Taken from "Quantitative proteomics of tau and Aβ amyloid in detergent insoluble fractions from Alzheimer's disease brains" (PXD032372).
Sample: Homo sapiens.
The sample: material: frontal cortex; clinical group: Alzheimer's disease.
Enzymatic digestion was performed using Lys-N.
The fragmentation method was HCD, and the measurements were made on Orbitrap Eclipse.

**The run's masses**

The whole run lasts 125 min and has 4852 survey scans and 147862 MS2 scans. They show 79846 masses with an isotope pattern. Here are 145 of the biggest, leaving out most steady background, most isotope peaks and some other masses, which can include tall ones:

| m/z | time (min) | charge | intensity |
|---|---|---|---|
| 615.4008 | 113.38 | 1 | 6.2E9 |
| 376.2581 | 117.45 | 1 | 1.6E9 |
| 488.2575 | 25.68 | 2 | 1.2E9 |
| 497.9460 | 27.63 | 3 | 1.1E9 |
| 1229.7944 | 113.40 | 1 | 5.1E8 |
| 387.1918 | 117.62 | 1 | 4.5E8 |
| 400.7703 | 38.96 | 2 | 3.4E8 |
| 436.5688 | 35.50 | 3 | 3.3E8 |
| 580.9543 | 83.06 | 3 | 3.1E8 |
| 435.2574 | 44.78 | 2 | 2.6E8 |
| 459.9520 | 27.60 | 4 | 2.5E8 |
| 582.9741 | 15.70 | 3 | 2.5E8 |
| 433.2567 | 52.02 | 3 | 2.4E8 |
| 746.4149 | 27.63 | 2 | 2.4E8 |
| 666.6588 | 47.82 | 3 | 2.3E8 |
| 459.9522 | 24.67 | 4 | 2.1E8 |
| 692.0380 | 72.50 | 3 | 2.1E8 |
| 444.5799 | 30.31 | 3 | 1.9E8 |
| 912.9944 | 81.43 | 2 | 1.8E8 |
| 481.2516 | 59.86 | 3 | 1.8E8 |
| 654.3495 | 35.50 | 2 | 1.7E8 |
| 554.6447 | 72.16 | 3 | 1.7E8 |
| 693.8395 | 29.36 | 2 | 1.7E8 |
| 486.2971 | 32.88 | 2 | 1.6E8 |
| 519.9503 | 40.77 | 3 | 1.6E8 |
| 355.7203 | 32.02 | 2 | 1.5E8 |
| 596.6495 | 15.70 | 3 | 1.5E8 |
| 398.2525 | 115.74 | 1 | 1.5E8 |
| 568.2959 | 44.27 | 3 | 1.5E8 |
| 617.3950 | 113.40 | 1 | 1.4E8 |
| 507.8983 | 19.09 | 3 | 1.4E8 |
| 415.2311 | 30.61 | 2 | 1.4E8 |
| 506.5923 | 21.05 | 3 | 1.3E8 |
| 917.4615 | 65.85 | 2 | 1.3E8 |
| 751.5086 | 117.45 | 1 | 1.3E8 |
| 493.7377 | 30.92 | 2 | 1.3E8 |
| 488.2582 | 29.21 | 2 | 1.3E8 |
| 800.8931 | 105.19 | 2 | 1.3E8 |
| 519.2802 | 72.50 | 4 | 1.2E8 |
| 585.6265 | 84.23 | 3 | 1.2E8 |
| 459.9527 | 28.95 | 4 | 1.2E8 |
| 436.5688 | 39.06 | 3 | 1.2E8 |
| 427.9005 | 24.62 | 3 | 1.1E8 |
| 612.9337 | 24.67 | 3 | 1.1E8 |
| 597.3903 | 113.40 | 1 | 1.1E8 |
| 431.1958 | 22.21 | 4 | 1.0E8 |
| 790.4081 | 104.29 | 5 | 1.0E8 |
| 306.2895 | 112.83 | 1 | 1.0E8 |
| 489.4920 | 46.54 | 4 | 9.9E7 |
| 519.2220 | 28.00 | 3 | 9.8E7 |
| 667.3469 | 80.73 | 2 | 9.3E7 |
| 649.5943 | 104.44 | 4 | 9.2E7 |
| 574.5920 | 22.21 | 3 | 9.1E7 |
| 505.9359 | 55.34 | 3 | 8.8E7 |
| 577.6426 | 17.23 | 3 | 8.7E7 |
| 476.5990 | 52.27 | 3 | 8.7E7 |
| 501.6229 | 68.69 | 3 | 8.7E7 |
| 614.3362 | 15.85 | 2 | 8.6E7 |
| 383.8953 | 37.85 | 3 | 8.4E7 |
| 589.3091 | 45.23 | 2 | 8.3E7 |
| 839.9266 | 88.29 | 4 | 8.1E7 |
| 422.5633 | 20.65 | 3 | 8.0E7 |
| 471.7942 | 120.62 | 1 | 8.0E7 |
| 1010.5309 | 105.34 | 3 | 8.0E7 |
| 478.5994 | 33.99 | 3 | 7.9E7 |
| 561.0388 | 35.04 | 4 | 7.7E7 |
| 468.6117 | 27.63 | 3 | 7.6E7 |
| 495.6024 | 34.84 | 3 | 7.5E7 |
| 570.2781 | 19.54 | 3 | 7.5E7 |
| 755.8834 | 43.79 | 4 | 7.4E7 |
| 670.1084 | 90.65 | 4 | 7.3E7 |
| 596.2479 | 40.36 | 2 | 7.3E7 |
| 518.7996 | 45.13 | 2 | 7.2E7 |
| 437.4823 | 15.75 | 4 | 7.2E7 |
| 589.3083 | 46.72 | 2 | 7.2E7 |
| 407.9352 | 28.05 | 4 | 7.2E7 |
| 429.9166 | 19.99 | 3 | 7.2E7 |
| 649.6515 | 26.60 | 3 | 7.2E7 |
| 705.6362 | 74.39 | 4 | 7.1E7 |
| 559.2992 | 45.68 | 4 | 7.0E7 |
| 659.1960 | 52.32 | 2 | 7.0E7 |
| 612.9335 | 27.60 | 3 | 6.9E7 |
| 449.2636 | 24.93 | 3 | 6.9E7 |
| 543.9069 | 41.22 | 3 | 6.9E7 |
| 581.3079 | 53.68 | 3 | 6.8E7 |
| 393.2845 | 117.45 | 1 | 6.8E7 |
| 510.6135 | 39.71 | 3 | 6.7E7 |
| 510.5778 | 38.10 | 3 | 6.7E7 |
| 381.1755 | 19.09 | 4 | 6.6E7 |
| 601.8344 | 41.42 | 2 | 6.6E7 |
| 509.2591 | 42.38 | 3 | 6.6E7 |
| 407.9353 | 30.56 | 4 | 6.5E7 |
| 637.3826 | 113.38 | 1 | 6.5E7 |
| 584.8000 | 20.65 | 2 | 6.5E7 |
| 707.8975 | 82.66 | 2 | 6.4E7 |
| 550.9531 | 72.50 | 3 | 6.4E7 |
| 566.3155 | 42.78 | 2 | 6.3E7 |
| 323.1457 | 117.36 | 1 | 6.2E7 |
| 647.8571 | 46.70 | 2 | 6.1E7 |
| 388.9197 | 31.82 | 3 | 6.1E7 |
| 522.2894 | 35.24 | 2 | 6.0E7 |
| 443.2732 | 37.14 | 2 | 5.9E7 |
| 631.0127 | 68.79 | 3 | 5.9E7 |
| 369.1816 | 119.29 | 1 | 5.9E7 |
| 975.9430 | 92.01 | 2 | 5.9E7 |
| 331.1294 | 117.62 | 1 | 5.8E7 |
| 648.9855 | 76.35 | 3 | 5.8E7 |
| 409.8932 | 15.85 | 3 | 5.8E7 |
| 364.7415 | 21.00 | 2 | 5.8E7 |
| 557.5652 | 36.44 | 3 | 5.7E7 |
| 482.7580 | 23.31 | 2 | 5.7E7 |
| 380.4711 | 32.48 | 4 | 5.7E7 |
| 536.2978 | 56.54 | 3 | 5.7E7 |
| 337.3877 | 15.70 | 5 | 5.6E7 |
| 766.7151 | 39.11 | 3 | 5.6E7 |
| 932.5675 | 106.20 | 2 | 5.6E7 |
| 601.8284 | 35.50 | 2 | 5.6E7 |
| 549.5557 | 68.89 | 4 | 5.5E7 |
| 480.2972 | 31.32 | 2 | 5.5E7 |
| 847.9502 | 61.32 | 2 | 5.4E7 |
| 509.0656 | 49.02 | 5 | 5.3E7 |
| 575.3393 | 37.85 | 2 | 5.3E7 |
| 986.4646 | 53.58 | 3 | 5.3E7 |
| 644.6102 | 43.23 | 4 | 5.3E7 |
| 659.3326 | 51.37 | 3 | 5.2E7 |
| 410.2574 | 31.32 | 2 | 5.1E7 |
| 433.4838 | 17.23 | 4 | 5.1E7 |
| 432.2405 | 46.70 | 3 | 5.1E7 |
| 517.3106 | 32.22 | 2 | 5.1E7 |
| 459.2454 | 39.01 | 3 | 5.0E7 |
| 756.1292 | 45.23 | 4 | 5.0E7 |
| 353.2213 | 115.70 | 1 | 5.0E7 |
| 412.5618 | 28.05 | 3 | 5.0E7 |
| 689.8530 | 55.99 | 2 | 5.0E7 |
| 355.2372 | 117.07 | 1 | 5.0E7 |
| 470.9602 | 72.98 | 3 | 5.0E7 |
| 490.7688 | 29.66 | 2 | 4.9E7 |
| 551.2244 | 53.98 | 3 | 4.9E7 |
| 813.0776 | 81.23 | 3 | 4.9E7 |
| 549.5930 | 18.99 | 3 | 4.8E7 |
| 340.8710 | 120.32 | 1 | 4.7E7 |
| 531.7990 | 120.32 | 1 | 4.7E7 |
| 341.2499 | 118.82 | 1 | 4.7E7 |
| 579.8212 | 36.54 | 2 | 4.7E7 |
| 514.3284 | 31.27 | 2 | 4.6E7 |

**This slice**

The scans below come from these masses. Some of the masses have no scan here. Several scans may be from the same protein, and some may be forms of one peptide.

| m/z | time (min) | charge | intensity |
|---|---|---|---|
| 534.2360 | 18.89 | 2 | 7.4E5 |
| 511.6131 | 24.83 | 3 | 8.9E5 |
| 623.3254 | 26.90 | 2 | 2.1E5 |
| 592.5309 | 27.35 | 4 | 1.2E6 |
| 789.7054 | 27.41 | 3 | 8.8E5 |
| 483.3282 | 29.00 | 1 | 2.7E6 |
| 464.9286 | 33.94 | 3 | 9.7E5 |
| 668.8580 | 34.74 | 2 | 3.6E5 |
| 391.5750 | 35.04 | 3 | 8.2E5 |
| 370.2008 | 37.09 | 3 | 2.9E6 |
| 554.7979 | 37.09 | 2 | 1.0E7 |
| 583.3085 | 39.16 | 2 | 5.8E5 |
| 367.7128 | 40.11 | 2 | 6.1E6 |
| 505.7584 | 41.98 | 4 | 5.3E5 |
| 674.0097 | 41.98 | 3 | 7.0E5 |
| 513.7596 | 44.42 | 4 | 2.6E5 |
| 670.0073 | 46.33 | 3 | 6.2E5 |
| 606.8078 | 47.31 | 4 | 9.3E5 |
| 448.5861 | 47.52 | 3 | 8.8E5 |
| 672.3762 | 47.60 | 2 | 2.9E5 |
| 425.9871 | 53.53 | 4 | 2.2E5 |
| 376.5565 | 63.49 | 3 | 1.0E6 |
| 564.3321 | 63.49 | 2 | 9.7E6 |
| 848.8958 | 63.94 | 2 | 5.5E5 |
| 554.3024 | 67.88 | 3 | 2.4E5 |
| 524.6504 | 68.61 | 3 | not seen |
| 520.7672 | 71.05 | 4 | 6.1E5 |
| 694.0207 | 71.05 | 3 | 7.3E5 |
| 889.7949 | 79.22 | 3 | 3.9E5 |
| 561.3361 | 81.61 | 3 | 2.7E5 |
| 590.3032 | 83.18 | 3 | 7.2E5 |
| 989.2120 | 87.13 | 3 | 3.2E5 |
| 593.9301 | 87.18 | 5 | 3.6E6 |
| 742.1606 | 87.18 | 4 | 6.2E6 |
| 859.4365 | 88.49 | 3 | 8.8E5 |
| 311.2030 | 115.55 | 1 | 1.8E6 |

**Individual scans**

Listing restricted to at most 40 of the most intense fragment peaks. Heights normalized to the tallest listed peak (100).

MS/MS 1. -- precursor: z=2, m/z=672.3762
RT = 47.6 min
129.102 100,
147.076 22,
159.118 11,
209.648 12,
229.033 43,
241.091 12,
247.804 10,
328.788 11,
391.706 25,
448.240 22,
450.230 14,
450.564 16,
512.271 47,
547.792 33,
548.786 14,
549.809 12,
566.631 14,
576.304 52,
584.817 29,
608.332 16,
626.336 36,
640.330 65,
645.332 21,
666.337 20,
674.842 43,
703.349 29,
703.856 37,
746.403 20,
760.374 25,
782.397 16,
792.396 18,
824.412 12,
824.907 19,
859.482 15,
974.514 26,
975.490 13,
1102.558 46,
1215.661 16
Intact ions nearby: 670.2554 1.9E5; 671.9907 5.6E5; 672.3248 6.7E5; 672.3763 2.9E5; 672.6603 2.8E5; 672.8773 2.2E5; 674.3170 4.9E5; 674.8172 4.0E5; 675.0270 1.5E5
Peak identities:
147.08,y1
549.81,b9^2+
608.33,y10^2+
746.40,y6
859.48,y7
974.51,y8
1102.56,y9
1215.66,y10
Peptide call: KIQDLAIRC[Carbamidomethyl]VQ
Match probability: 99%

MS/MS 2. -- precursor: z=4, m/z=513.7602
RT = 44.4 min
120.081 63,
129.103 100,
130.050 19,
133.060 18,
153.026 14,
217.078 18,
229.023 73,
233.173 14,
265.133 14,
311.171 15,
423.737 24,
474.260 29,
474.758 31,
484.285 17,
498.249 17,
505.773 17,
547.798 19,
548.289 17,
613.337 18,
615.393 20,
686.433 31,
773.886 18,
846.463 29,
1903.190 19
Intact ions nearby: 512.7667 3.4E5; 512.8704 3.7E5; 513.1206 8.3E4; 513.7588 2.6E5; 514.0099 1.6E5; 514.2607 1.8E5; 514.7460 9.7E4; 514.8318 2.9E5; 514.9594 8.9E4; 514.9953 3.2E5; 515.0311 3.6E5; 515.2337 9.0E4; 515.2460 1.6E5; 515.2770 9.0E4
Peak identities:
120.08,immonium F
423.74,y8^2+
474.26,y9^2+
474.76,y9^2+ iso1
484.29,b4
547.80,y10^2+
613.34,b5
615.39,y6
686.43,y7
846.46,y8
Peptide call: KNQLEESEFTC[Carbamidomethyl]AAAVKAR
Match probability: 90%

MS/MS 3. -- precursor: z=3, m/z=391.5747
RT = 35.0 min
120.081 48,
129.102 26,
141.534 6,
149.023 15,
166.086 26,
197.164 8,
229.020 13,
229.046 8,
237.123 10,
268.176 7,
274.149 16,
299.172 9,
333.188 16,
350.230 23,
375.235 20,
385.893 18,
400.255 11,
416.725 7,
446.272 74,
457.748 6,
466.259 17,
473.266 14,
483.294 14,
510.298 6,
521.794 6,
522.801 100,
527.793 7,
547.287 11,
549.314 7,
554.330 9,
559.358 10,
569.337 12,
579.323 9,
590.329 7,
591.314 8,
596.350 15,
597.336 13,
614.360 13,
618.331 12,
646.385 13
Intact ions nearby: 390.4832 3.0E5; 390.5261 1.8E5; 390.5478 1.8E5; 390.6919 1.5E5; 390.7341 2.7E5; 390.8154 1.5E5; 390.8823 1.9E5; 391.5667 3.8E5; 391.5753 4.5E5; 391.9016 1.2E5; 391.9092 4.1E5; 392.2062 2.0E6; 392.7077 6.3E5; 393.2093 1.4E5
Peak identities:
268.18,b2-17
299.17,b5-17^2+
375.24,y3
385.89,precursor-17^3+
446.27,y4
510.30,b4-17
559.36,y5
596.35,b5-18
597.34,b5-17
614.36,b5
646.39,y6
Peptide call: KRLESLASRL
Match probability: 99%

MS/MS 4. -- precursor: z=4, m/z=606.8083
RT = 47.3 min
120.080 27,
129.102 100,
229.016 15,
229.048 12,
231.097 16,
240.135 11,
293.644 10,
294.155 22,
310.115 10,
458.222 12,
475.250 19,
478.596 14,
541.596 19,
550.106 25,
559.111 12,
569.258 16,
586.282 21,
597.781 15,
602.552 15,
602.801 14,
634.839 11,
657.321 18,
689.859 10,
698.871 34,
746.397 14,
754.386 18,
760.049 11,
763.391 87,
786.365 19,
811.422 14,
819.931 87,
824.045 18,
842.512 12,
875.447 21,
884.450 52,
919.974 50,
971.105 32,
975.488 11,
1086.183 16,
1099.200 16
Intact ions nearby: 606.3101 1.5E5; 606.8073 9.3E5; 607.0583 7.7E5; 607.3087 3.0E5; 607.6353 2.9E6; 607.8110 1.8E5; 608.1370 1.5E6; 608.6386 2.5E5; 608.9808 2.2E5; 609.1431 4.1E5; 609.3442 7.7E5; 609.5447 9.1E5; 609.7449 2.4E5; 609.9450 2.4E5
Peak identities:
120.08,immonium F
240.14,b2-18
293.64,b5^2+
458.22,b4
475.25,y7^2+
569.26,b5-17
586.28,b5
602.55,precursor-17^4+
602.80,precursor-17^4+ iso1
634.84,y9^2+
657.32,b6
689.86,y10-18^2+
698.87,y10^2+
754.39,y11-18^2+
763.39,y11^2+
786.37,b7
811.42,y12-17^2+
819.93,y12^2+
875.45,y13-18^2+
884.45,y13^2+
919.97,y14^2+
975.49,y15-17^2+
Peptide call: KEEAQAEIEQYRLQREKEF
Match probability: 90%

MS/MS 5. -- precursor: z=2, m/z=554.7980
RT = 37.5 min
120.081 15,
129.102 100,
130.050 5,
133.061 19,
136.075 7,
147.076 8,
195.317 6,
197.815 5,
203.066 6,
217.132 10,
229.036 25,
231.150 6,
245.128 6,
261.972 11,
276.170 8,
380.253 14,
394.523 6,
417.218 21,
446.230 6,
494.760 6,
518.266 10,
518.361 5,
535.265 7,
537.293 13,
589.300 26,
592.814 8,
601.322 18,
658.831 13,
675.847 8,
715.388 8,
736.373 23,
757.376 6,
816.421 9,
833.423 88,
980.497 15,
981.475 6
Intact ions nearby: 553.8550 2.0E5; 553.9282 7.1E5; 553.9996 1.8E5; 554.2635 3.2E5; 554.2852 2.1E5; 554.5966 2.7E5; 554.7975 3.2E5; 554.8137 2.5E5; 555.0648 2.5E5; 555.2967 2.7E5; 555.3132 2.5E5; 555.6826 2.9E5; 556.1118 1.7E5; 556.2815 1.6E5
Peak identities:
120.08,immonium F
276.17,b2
417.22,y8^2+
518.27,y5
589.30,y6
736.37,y7
833.42,y8
980.50,y9
Peptide call: KFPFAANSRA
Match probability: 99%

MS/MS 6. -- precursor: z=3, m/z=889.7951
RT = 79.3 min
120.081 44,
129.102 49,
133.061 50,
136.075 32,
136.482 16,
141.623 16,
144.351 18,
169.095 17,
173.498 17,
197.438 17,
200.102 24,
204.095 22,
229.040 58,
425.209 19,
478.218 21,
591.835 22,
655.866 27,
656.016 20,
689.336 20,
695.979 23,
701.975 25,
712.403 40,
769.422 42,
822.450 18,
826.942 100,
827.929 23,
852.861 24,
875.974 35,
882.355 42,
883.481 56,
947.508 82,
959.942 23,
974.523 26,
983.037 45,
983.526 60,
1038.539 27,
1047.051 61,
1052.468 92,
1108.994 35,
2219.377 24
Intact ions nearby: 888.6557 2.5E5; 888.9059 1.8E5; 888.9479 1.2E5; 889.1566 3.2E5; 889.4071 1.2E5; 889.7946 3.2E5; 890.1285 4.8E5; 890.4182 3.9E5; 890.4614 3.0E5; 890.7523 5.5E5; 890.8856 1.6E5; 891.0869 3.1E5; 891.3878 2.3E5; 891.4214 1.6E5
Peak identities:
133.06,y1
200.10,int AQ
204.10,y2
591.84,b12^2+
655.87,b13^2+
712.40,b14^2+
769.42,b15^2+
826.94,b16^2+
883.48,b17^2+
947.51,b18^2+
974.52,b19-17^2+
983.04,b19^2+
1038.54,b20-17^2+
1047.05,b20^2+
Peptide call: KAAVAQASRDLAQINDLQAQLEEAN
Match probability: 90%

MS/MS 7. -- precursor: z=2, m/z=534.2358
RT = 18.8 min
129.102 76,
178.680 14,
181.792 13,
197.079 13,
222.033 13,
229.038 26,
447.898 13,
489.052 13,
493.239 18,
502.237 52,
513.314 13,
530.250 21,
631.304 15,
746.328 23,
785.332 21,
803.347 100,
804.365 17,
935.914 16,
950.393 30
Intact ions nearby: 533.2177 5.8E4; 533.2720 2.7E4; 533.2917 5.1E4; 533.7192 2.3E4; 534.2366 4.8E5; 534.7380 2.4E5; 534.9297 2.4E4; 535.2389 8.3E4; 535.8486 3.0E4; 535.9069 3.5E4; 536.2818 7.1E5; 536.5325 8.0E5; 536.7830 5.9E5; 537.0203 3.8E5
Peak identities:
502.24,precursor-64^2+
530.25,b5
631.30,b6
746.33,b7
785.33,b8-18
803.35,b8
950.39,b9
Peptide call: KTNADTDGM[Oxidation]V
Match probability: 99%

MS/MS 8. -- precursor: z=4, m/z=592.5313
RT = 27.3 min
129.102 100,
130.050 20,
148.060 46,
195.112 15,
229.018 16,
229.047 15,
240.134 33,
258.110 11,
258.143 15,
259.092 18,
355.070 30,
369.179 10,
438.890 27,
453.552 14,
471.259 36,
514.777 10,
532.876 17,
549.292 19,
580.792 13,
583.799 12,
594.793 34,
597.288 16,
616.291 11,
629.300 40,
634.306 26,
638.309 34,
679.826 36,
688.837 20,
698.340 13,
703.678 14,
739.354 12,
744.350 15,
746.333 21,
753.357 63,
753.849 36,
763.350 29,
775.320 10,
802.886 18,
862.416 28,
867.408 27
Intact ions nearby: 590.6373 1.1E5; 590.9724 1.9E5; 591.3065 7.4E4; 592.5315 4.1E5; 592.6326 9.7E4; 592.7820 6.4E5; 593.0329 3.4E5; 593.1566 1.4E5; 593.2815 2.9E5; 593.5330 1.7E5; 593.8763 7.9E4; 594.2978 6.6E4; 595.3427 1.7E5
Peak identities:
130.05,y1-18
148.06,y1
240.13,b2-18
258.11,y2-18
258.14,b2
259.09,y2-17
471.26,b5
514.78,b11^2+
594.79,b12^2+
616.29,y5-18
629.30,b13-18^2+
634.31,y5
638.31,b13^2+
679.83,b14-18^2+
688.84,b14^2+
744.35,b15-18^2+
753.36,b15^2+
763.35,y6
802.89,b16^2+
862.42,y7
867.41,b17^2+
Peptide call: KEAAALGSRGSC[Carbamidomethyl]STEVEKETQE
Match probability: 90%

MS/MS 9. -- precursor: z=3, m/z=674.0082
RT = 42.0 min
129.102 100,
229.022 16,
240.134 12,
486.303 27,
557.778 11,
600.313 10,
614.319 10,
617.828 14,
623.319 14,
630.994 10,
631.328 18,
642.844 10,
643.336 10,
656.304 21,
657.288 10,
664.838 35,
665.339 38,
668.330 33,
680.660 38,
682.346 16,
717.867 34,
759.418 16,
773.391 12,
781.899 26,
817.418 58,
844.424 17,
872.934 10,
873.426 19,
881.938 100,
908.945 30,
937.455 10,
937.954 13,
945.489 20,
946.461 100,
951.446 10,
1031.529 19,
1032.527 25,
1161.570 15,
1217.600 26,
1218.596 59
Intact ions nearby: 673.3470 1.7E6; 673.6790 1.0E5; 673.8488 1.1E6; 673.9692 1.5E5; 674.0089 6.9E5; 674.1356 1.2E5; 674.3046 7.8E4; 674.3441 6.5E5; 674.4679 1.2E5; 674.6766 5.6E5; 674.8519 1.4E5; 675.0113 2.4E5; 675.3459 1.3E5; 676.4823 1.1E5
Against scan 4, the neutral mass is about 404.20 Da lighter. Shifted by that mass, divided by the ion's charge: that scan's y12^2+ to 617.83 (y9^2+ here), y13^2+ to 682.35 (y10^2+ here), y14^2+ to 717.87 (y11^2+ here).
Peak identities:
240.13,b2-18
617.83,y9^2+
668.33,precursor-17^3+
682.35,y10^2+
717.87,y11^2+
773.39,y12-17^2+
781.90,y12^2+
817.42,y13^2+
872.93,y14-18^2+
873.43,y14-17^2+
881.94,y14^2+
937.46,y15-18^2+
937.95,y15-17^2+
946.46,y15^2+
Peptide call: KEEAQAEIEQYRLQRE
Match probability: 90%

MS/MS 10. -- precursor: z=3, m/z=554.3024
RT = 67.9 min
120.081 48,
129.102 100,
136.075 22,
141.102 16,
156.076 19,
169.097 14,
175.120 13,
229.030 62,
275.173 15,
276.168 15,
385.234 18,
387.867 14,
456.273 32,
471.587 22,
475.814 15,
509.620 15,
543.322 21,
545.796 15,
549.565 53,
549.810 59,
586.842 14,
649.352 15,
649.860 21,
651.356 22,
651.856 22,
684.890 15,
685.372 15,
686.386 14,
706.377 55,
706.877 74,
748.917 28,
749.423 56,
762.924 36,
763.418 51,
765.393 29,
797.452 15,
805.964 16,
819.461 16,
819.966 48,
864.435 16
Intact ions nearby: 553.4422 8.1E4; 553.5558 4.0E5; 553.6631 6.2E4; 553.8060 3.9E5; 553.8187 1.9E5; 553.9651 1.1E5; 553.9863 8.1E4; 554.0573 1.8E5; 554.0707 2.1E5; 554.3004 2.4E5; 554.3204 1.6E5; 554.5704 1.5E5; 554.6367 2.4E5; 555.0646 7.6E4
Peak identities:
120.08,immonium F
129.10,b2^2+
275.17,y3
748.92,b13-18^2+
765.39,y7
797.45,b7
864.44,y8
Peptide call: KKSPNELVDDLFKGA
Match probability: 70%

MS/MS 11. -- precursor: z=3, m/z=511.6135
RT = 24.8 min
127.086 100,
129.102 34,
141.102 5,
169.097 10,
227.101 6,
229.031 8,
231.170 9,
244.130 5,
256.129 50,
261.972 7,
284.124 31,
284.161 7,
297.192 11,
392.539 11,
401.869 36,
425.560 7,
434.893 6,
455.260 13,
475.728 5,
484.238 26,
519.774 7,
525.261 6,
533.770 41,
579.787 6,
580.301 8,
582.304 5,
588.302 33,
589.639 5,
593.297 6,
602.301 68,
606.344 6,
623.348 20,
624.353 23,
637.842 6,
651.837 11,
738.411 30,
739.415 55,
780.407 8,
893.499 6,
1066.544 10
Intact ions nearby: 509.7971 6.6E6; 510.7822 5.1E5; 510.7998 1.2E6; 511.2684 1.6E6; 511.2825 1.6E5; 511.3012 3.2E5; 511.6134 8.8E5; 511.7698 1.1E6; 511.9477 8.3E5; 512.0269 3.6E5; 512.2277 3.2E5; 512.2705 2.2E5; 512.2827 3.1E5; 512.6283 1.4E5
Peak identities:
231.17,y2
475.73,b8-17^2+
484.24,b8^2+
525.26,b9-17^2+
533.77,b9^2+
593.30,b10-18^2+
602.30,b10^2+
651.84,b11^2+
1066.54,b9
Peptide call: KRQHSSQDVHVVL
Match probability: 90%

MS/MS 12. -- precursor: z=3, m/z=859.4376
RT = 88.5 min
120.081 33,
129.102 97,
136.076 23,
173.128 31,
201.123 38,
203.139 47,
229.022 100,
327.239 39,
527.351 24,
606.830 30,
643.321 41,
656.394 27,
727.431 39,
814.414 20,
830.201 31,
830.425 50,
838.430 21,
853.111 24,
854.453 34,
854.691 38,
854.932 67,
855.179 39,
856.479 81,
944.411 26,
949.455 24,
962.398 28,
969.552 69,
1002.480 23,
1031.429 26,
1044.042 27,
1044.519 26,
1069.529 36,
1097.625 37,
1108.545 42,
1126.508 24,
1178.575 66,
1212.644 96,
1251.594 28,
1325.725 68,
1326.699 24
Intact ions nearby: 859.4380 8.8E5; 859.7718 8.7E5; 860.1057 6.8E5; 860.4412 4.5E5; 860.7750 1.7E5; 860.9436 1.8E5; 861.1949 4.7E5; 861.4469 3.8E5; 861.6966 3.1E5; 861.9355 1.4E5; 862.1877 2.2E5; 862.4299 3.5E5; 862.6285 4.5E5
Peak identities:
173.13,int SL-28
201.12,int SL
203.14,y2
327.24,b3
527.35,b5
606.83,b11^2+
656.39,b6
727.43,b7
814.41,b15^2+
856.48,b8
949.46,y9
969.55,b9
1044.04,b19^2+
1097.63,b10
1108.55,b20^2+
1178.58,b22-18^2+
1212.64,b11
1251.59,y12
1325.73,b12
Peptide call: KVVSLEAELQDISSQESKDEASLA
Match probability: 99%

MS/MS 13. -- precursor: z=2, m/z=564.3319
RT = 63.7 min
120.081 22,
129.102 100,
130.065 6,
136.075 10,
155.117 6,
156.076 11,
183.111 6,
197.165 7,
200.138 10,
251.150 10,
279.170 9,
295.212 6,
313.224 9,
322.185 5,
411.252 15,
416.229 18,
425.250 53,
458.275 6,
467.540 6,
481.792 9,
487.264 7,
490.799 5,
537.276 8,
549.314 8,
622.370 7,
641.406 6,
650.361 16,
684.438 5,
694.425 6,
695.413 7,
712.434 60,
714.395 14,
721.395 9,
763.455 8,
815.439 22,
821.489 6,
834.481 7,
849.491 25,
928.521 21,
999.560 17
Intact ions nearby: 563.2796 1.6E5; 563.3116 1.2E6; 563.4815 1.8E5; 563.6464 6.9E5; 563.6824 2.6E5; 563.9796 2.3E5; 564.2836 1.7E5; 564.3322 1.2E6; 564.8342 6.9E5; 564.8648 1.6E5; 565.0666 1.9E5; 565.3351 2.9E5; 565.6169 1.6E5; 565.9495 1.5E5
Peak identities:
120.08,immonium F
183.11,b2-17
200.14,b2
251.15,int HL
279.17,y2
295.21,b3-18
313.22,b3
322.19,int IAH
416.23,y3
425.25,b9^2+
481.79,b10^2+
487.26,y4
684.44,a8
694.43,b8-18
695.41,b8-17
712.43,b8
714.40,y7
815.44,y8
849.49,b9
928.52,y9
999.56,y10
Peptide call: KALTGGIAHLF
Match probability: 99%

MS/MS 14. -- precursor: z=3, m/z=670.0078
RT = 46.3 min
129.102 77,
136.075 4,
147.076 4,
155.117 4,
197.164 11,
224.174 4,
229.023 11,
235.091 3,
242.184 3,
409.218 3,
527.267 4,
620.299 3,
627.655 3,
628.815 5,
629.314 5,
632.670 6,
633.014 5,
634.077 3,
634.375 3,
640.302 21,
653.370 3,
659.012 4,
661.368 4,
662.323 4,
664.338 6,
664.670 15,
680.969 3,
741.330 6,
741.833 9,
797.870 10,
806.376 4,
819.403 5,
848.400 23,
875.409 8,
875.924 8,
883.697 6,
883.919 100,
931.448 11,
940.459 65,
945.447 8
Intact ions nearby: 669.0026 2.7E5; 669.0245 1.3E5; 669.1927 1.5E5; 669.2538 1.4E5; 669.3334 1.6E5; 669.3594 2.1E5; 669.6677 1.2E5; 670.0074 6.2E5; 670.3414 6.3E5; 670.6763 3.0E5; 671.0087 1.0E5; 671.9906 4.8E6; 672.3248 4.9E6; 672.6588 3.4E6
Peak identities:
224.17,b2-18
235.09,y2
242.18,b2
640.30,y10^2+
664.34,precursor-17^3+
741.33,y12^2+
741.83,y12^2+ iso1
797.87,y13^2+
848.40,y14^2+
875.41,y15-17^2+
883.92,y15^2+
931.45,y16-18^2+
940.46,y16^2+
Peptide call: KLATLSDQVNRRDFESE
Match probability: 90%

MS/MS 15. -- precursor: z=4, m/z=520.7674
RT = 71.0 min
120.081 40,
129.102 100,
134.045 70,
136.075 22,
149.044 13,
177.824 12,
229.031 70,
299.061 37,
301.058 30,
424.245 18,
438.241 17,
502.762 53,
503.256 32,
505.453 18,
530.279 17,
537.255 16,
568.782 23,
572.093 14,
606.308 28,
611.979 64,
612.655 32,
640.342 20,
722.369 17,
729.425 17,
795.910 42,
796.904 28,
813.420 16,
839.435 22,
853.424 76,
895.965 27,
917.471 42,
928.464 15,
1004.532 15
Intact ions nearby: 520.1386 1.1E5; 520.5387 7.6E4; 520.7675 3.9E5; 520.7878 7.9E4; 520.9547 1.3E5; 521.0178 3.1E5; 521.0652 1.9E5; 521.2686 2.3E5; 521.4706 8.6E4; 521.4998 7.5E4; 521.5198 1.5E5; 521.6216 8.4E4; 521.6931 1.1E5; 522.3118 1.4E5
Peak identities:
120.08,immonium F
134.05,y1
438.24,b8^2+
502.76,b9^2+
611.98,b16^3+
729.43,y6
917.47,b16^2+
928.46,y8-17
1004.53,b9
Peptide call: KDFASRGIEMSEVRLNLD
Match probability: 90%

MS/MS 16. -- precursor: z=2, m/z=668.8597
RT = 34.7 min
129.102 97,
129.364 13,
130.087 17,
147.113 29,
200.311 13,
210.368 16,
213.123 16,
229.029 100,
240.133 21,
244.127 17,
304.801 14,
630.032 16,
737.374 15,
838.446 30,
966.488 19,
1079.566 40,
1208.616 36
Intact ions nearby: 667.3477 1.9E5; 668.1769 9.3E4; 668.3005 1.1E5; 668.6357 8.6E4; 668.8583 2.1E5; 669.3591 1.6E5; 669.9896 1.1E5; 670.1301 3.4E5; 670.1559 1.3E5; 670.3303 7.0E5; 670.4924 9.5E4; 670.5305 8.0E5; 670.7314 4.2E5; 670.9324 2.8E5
Peak identities:
129.10,y1-18
130.09,y1-17
147.11,y1
240.13,b2-18
737.37,y6
838.45,y7
966.49,y8
1079.57,y9
1208.62,y10
Peptide call: KELQTQYDALK
Match probability: 99%

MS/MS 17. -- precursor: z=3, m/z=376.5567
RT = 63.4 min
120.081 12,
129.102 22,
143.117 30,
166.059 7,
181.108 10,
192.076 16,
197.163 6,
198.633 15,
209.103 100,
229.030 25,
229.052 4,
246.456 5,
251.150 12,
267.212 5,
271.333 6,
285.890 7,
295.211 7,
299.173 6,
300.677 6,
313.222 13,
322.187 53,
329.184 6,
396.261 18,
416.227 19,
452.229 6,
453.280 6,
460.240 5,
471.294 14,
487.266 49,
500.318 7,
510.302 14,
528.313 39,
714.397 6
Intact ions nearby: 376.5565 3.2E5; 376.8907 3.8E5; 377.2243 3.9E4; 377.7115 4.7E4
The same neutral mass as scan 13, at another charge and at about the same time. Recurring here: scan 13's b3, y3, y4 and y7.
Peak identities:
120.08,immonium F
181.11,int AH-28
198.63,b4-18^2+
209.10,int AH
251.15,int HL
295.21,b3-18
300.68,y5^2+
313.22,b3
322.19,int IAH
329.18,y6^2+
396.26,b4-18
416.23,y3
453.28,b5-18
471.29,b5
487.27,y4
500.32,a6
510.30,b6-18
528.31,b6
714.40,y7
Peptide call: KALTGGIAHLF
Match probability: 99%

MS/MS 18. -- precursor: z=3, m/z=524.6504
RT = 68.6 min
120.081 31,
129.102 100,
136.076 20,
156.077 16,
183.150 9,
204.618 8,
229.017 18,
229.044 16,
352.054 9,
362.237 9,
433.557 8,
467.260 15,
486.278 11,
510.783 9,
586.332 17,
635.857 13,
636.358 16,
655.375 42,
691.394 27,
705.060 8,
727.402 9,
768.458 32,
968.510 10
Peak identities:
362.24,y3
655.38,b6
691.39,y6
768.46,b7
Peptide call: KLQVDALIDTIKKS
Match probability: 90%

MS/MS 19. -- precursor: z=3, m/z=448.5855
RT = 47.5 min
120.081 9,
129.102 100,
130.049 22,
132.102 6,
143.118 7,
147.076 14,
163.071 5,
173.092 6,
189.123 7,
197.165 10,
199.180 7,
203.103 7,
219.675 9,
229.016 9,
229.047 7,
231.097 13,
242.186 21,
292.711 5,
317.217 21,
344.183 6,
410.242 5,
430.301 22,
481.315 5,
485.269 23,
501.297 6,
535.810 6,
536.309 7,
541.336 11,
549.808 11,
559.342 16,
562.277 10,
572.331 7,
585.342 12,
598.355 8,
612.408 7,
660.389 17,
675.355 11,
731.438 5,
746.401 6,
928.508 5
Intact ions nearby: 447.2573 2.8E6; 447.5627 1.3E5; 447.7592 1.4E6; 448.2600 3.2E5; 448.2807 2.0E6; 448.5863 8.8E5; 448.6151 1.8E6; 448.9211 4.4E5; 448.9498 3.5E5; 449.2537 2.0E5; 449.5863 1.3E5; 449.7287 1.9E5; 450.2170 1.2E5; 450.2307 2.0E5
Same neutral mass as scan 1, at another charge and at about the same time. Shared peaks include scan 1's b9^2+, y1 and y6.
Peak identities:
130.05,y1-17
147.08,y1
242.19,b2
485.27,b4
549.81,b9^2+
562.28,y4
598.36,b5
675.36,y5
746.40,y6
Peptide call: KIQDLAIRC[Carbamidomethyl]VQ
Match probability: 99%
Likely co-fragmented peptide: KKLLEATELKGI (3+, m/z 448.28): y1 132.10, y2 189.12, y3 317.22, y4 430.30, y5 559.34, b5 612.41, y6 660.39

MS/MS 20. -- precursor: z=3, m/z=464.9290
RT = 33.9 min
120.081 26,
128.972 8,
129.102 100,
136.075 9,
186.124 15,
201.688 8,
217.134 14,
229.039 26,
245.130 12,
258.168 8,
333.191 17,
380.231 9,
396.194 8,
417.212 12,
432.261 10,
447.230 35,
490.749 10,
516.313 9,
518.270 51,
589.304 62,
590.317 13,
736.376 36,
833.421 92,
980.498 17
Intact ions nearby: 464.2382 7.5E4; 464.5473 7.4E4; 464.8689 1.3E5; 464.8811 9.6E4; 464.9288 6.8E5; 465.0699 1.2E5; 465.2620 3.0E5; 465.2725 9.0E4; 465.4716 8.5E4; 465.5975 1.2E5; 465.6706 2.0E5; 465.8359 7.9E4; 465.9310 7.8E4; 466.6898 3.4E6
Relative to scan 5, the neutral mass is about 284.18 Da heavier. The peaks in common include that scan's y5, y6, y7, y8, y8^2+ and y9.
Peak identities:
120.08,immonium F
186.12,int GK
217.13,int FP-28
245.13,int FP
333.19,y3
417.21,y8^2+
432.26,int VGKF
447.23,y4
490.75,y9^2+
518.27,y5
589.30,y6
736.38,y7
833.42,y8
980.50,y9
Peptide call: KVGKFPFAANSRA
Match probability: 99%

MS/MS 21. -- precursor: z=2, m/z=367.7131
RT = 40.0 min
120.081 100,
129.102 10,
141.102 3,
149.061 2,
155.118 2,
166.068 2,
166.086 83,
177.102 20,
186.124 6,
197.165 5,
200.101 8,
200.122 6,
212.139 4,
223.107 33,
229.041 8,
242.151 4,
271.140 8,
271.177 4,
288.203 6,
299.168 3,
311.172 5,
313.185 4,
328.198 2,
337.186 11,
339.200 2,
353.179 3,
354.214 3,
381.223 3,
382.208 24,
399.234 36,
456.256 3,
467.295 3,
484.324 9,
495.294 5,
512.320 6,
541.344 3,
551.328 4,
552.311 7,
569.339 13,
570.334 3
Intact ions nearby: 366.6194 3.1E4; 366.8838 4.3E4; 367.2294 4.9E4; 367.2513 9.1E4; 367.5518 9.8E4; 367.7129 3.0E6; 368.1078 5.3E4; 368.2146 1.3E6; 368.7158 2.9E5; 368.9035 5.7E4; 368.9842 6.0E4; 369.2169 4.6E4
Peak identities:
120.08,immonium F
166.09,y1
200.10,int AQ
200.12,b4^2+
223.11,y2
242.15,int QL
271.14,int AAQ
271.18,b3
299.17,int QLG
313.19,int AQL
381.22,b4-18
382.21,b4-17
399.23,b4
484.32,a5
495.29,b5-17
512.32,b5
541.34,a6
551.33,b6-18
552.31,b6-17
569.34,b6
Peptide call: KAAQLGF
Match probability: 70%

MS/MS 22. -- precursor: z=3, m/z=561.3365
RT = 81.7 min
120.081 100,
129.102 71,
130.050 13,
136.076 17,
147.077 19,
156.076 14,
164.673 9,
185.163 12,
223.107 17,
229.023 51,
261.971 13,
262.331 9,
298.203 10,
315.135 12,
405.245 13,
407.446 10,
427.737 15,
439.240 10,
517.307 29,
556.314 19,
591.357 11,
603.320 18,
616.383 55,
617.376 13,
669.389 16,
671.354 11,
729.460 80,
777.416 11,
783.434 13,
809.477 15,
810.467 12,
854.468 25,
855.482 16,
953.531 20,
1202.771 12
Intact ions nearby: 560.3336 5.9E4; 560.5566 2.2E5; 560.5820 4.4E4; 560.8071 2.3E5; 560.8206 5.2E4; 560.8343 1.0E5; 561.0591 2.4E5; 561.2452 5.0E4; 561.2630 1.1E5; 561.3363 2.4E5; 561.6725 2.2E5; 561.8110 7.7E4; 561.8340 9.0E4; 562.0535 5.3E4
Peak identities:
427.74,b8^2+
517.31,y4
556.31,b5
616.38,y5
669.39,b6
729.46,y6
783.43,b7
854.47,b8
953.53,b9
Peptide call: KEANLLNAVIVQRLT
Match probability: 99%

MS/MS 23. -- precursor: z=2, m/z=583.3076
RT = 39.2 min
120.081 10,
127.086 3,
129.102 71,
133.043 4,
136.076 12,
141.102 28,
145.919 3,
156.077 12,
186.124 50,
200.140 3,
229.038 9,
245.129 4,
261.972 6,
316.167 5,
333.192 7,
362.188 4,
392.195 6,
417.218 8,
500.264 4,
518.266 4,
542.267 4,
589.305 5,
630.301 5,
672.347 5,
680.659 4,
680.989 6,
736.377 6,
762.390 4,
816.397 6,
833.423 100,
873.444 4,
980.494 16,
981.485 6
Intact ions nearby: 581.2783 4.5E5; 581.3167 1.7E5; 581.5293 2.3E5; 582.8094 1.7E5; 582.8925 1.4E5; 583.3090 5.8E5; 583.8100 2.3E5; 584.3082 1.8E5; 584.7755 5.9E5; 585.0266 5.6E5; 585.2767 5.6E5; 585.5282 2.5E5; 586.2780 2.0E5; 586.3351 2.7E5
Relative to scan 5, the neutral mass is about 57.02 Da heavier. Recurring here: scan 5's y5, y6, y7 and y9. Moved by the same mass: scan 5's b2 to 333.19 (b3 here).
Peak identities:
120.08,immonium F
186.12,b2
245.13,int FP
316.17,b3-17
333.19,b3
392.20,int FPF
417.22,b8^2+
500.26,y5-18
518.27,y5
589.31,y6
736.38,y7
816.40,b8-17
833.42,b8
980.49,y9
Peptide call: GKFPFAANSRA
Match probability: 85%

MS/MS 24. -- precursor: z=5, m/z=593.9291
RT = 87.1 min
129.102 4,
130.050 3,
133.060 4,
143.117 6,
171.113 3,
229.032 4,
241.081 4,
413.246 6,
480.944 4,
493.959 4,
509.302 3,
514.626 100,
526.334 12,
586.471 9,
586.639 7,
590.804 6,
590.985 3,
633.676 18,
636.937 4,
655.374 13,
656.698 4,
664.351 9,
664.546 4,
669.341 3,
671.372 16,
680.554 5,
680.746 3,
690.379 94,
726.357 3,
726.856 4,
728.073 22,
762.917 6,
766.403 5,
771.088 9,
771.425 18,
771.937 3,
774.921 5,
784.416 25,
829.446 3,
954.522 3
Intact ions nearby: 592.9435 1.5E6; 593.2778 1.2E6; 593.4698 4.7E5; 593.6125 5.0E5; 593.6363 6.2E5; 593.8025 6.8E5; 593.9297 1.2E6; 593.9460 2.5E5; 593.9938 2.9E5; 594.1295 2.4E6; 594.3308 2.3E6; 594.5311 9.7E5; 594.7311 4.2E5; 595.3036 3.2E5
Peak identities:
143.12,int LG-28
171.11,int LG
413.25,b4
509.30,b5-17
514.63,y13^3+
526.33,b5
633.68,y16^3+
655.37,b6
671.37,y17^3+
690.38,y18^3+
728.07,y19^3+
762.92,y13-17^2+
766.40,b7-18
771.09,y20^3+
771.43,y20^3+ iso1
784.42,b7
954.52,b9
Peptide call: KNLGLEELGIELDPRGRIPVNTRFQT
Match probability: 90%

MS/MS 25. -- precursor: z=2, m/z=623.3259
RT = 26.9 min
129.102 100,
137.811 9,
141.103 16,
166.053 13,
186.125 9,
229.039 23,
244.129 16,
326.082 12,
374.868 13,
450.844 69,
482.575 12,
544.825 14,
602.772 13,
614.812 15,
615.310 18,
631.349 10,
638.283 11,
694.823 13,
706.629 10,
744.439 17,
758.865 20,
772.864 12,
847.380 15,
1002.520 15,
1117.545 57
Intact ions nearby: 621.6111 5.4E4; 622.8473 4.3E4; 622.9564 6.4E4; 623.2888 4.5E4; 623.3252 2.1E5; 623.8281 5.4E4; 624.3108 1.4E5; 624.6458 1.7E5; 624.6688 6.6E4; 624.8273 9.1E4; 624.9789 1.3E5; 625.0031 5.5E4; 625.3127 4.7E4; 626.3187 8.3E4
Peak identities:
244.13,b2
614.81,precursor-17^2+
615.31,precursor-17^2+ iso1
631.35,y5
744.44,y6
1002.52,y8
1117.55,y9
Peptide call: KDEEIQQLRS
Match probability: 90%

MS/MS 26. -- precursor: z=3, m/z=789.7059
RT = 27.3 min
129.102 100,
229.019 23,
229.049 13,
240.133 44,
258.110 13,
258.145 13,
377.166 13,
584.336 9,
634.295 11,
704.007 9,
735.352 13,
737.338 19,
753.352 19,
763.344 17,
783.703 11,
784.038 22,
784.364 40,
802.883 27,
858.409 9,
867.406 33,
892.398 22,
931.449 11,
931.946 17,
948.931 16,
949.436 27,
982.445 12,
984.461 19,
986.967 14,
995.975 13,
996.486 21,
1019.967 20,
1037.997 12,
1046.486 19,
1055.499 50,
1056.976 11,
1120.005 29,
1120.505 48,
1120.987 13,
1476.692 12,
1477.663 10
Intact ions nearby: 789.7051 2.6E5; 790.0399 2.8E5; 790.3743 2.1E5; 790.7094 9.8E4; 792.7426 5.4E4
Same neutral mass as scan 8, at another charge and at about the same time. Shared peaks include that scan's b2, b15^2+, b16^2+, b17^2+, y5 and y6.
Peak identities:
240.13,b2-18
258.11,y2-18
258.15,b2
377.17,y3
584.34,b6
634.30,y5
753.35,b15^2+
763.34,y6
783.70,precursor-18^3+
784.04,precursor-17^3+
802.88,b16^2+
858.41,b17-18^2+
867.41,b17^2+
892.40,y16^2+
931.45,b18^2+
931.95,b18^2+ iso1
948.93,y17^2+
949.44,y17^2+ iso1
984.46,y18^2+
986.97,b19-18^2+
995.98,b19^2+
996.49,b19^2+ iso1
1019.97,y19^2+
1038.00,b20-17^2+
1046.49,b20^2+
1055.50,y20^2+
1120.01,y21^2+
1120.51,y21^2+ iso1
Peptide call: KEAAALGSRGSC[Carbamidomethyl]STEVEKETQE
Match probability: 99%

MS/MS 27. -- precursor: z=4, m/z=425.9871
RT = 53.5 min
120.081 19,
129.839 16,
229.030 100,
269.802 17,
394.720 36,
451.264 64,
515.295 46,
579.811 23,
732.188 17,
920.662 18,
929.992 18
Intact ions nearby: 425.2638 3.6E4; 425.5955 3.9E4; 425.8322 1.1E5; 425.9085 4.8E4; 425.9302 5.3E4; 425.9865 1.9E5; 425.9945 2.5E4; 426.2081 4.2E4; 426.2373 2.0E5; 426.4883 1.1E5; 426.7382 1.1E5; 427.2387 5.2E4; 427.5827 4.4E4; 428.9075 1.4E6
Peak identities:
394.72,y6^2+
451.26,y7^2+
515.30,y8^2+
579.81,y9^2+
Peptide call: KTALEEQLSRLQRE
Match probability: 90%

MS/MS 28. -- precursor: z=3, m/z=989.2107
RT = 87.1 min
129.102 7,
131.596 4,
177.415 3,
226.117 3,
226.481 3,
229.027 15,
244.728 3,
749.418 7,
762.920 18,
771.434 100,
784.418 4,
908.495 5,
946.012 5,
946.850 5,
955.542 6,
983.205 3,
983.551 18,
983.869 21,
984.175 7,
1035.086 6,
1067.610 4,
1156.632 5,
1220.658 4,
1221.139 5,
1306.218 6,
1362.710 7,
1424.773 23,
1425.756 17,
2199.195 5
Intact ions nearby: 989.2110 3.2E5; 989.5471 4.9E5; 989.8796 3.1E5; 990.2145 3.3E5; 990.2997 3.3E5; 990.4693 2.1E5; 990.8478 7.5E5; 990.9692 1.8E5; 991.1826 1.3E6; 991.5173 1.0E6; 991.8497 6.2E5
Peak identities:
226.12,b2-17
762.92,y13-17^2+
771.43,y13^2+
784.42,b7
908.50,y24^3+
946.01,b17^2+
983.21,precursor-18^3+
983.55,precursor-17^3+
1035.09,y18^2+
1067.61,b10
1220.66,y21^2+
1424.77,b13
Peptide call: KNLGLEELGIELDPRGRIPVNTRFQT
Match probability: 60%

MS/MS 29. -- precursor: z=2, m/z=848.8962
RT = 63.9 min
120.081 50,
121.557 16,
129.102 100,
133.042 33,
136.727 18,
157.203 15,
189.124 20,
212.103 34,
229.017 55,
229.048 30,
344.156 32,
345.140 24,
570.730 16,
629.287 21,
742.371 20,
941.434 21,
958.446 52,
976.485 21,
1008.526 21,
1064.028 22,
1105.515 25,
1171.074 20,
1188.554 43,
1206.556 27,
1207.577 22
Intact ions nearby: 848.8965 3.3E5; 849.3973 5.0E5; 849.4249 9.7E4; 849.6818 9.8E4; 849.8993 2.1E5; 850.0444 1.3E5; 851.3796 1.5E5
Peak identities:
120.08,immonium F
133.04,immonium C(cam)
189.12,y2
742.37,b6
958.45,b8
1105.52,b9
1188.55,b10-18
1206.56,b10
Peptide call: KNQLEESEFTC[Carbamidomethyl]AAAV
Match probability: 90%

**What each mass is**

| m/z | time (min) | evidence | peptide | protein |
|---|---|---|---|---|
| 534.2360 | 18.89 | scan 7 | KTNADTDGM[Oxidation]V | DLD |
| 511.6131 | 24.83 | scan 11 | KRQHSSQDVHVVL | NSFL1C |
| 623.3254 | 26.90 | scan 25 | KDEEIQQLRS | MYO18A |
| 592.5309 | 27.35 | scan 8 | KEAAALGSRGSC[Carbamidomethyl]STEVEKETQE | ATP6V1G1 |
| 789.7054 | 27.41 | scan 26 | KEAAALGSRGSC[Carbamidomethyl]STEVEKETQE | ATP6V1G1 |
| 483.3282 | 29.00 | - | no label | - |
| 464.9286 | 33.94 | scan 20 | KVGKFPFAANSRA | DLD |
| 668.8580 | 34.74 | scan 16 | KELQTQYDALK | MYO18A |
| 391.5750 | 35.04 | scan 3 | KRLESLASRL | MYO18A |
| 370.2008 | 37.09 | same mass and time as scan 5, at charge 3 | KFPFAANSRA | DLD |
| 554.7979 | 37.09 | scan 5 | KFPFAANSRA | DLD |
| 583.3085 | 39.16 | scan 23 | GKFPFAANSRA | - |
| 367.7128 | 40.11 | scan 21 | KAAQLGF (uncertain) | DLD (or a close relative), if the peptide is right |
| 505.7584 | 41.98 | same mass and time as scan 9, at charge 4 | KEEAQAEIEQYRLQRE | ATP6V1G1 |
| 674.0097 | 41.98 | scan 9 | KEEAQAEIEQYRLQRE | ATP6V1G1 |
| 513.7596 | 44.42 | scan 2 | KNQLEESEFTC[Carbamidomethyl]AAAVKAR | MYO18A |
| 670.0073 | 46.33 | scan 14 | KLATLSDQVNRRDFESE | MYO18A |
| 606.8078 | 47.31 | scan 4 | KEEAQAEIEQYRLQREKEF | ATP6V1G1 |
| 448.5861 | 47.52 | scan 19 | KIQDLAIRC[Carbamidomethyl]VQ | MYO18A |
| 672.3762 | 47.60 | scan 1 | KIQDLAIRC[Carbamidomethyl]VQ | MYO18A |
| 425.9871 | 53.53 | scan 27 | KTALEEQLSRLQRE | MYO18A |
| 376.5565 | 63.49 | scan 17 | KALTGGIAHLF | DLD |
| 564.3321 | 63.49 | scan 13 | KALTGGIAHLF | DLD |
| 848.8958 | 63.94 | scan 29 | KNQLEESEFTC[Carbamidomethyl]AAAV | MYO18A |
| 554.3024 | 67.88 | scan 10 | KKSPNELVDDLFKGA (uncertain) | NSFL1C, if the peptide is right |
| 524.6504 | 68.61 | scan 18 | KLQVDALIDTIKKS | MYO18A |
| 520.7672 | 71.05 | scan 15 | KDFASRGIEMSEVRLNLD | DLD |
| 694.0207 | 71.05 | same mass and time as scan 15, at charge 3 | KDFASRGIEMSEVRLNLD | DLD |
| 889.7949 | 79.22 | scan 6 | KAAVAQASRDLAQINDLQAQLEEAN | MYO18A |
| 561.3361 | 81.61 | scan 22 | KEANLLNAVIVQRLT | NSFL1C |
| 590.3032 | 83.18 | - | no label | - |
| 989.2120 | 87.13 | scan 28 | KNLGLEELGIELDPRGRIPVNTRFQT (uncertain) | DLD, if the peptide is right |
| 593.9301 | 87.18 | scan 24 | KNLGLEELGIELDPRGRIPVNTRFQT | DLD |
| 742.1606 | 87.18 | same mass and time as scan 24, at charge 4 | KNLGLEELGIELDPRGRIPVNTRFQT | DLD |
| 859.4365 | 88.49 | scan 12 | KVVSLEAELQDISSQESKDEASLA | MYO18A |
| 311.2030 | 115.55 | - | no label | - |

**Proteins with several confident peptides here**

- Scans 1, 2, 3, 6, 12, 14, 16, 18, 19, 25, 27 and 29: 11 peptides of Unconventional myosin-XVIIIa (MYO18A, Q92614). These scans cover residues 1026-1039, 1212-1222, 1259-1268, 1327-1337, 1515-1538, 1635-1651, 1689-1706, 1727-1740, 1763-1787 and 1839-1848 of its 2054 residues.
- Scans 4, 8, 9 and 26: 3 peptides of V-type proton ATPase subunit G 1 (ATP6V1G1, O75348). These scans cover residues 37-55 and 58-79 of its 118 residues.
- Scans 5, 7, 13, 15, 17, 20 and 24: 6 peptides of Dihydrolipoyl dehydrogenase, mitochondrial (DLD, P09622). These scans cover residues 104-121, 132-142, 320-345 and 417-439 of its 509 residues. Scans 21 and 28 may belong here too.
- Scans 11 and 22: 2 peptides of NSFL1 cofactor p47 (NSFL1C, Q9UNZ2). These scans cover residues 172-184 and 356-370 of its 370 residues. Scan 10 may belong here too.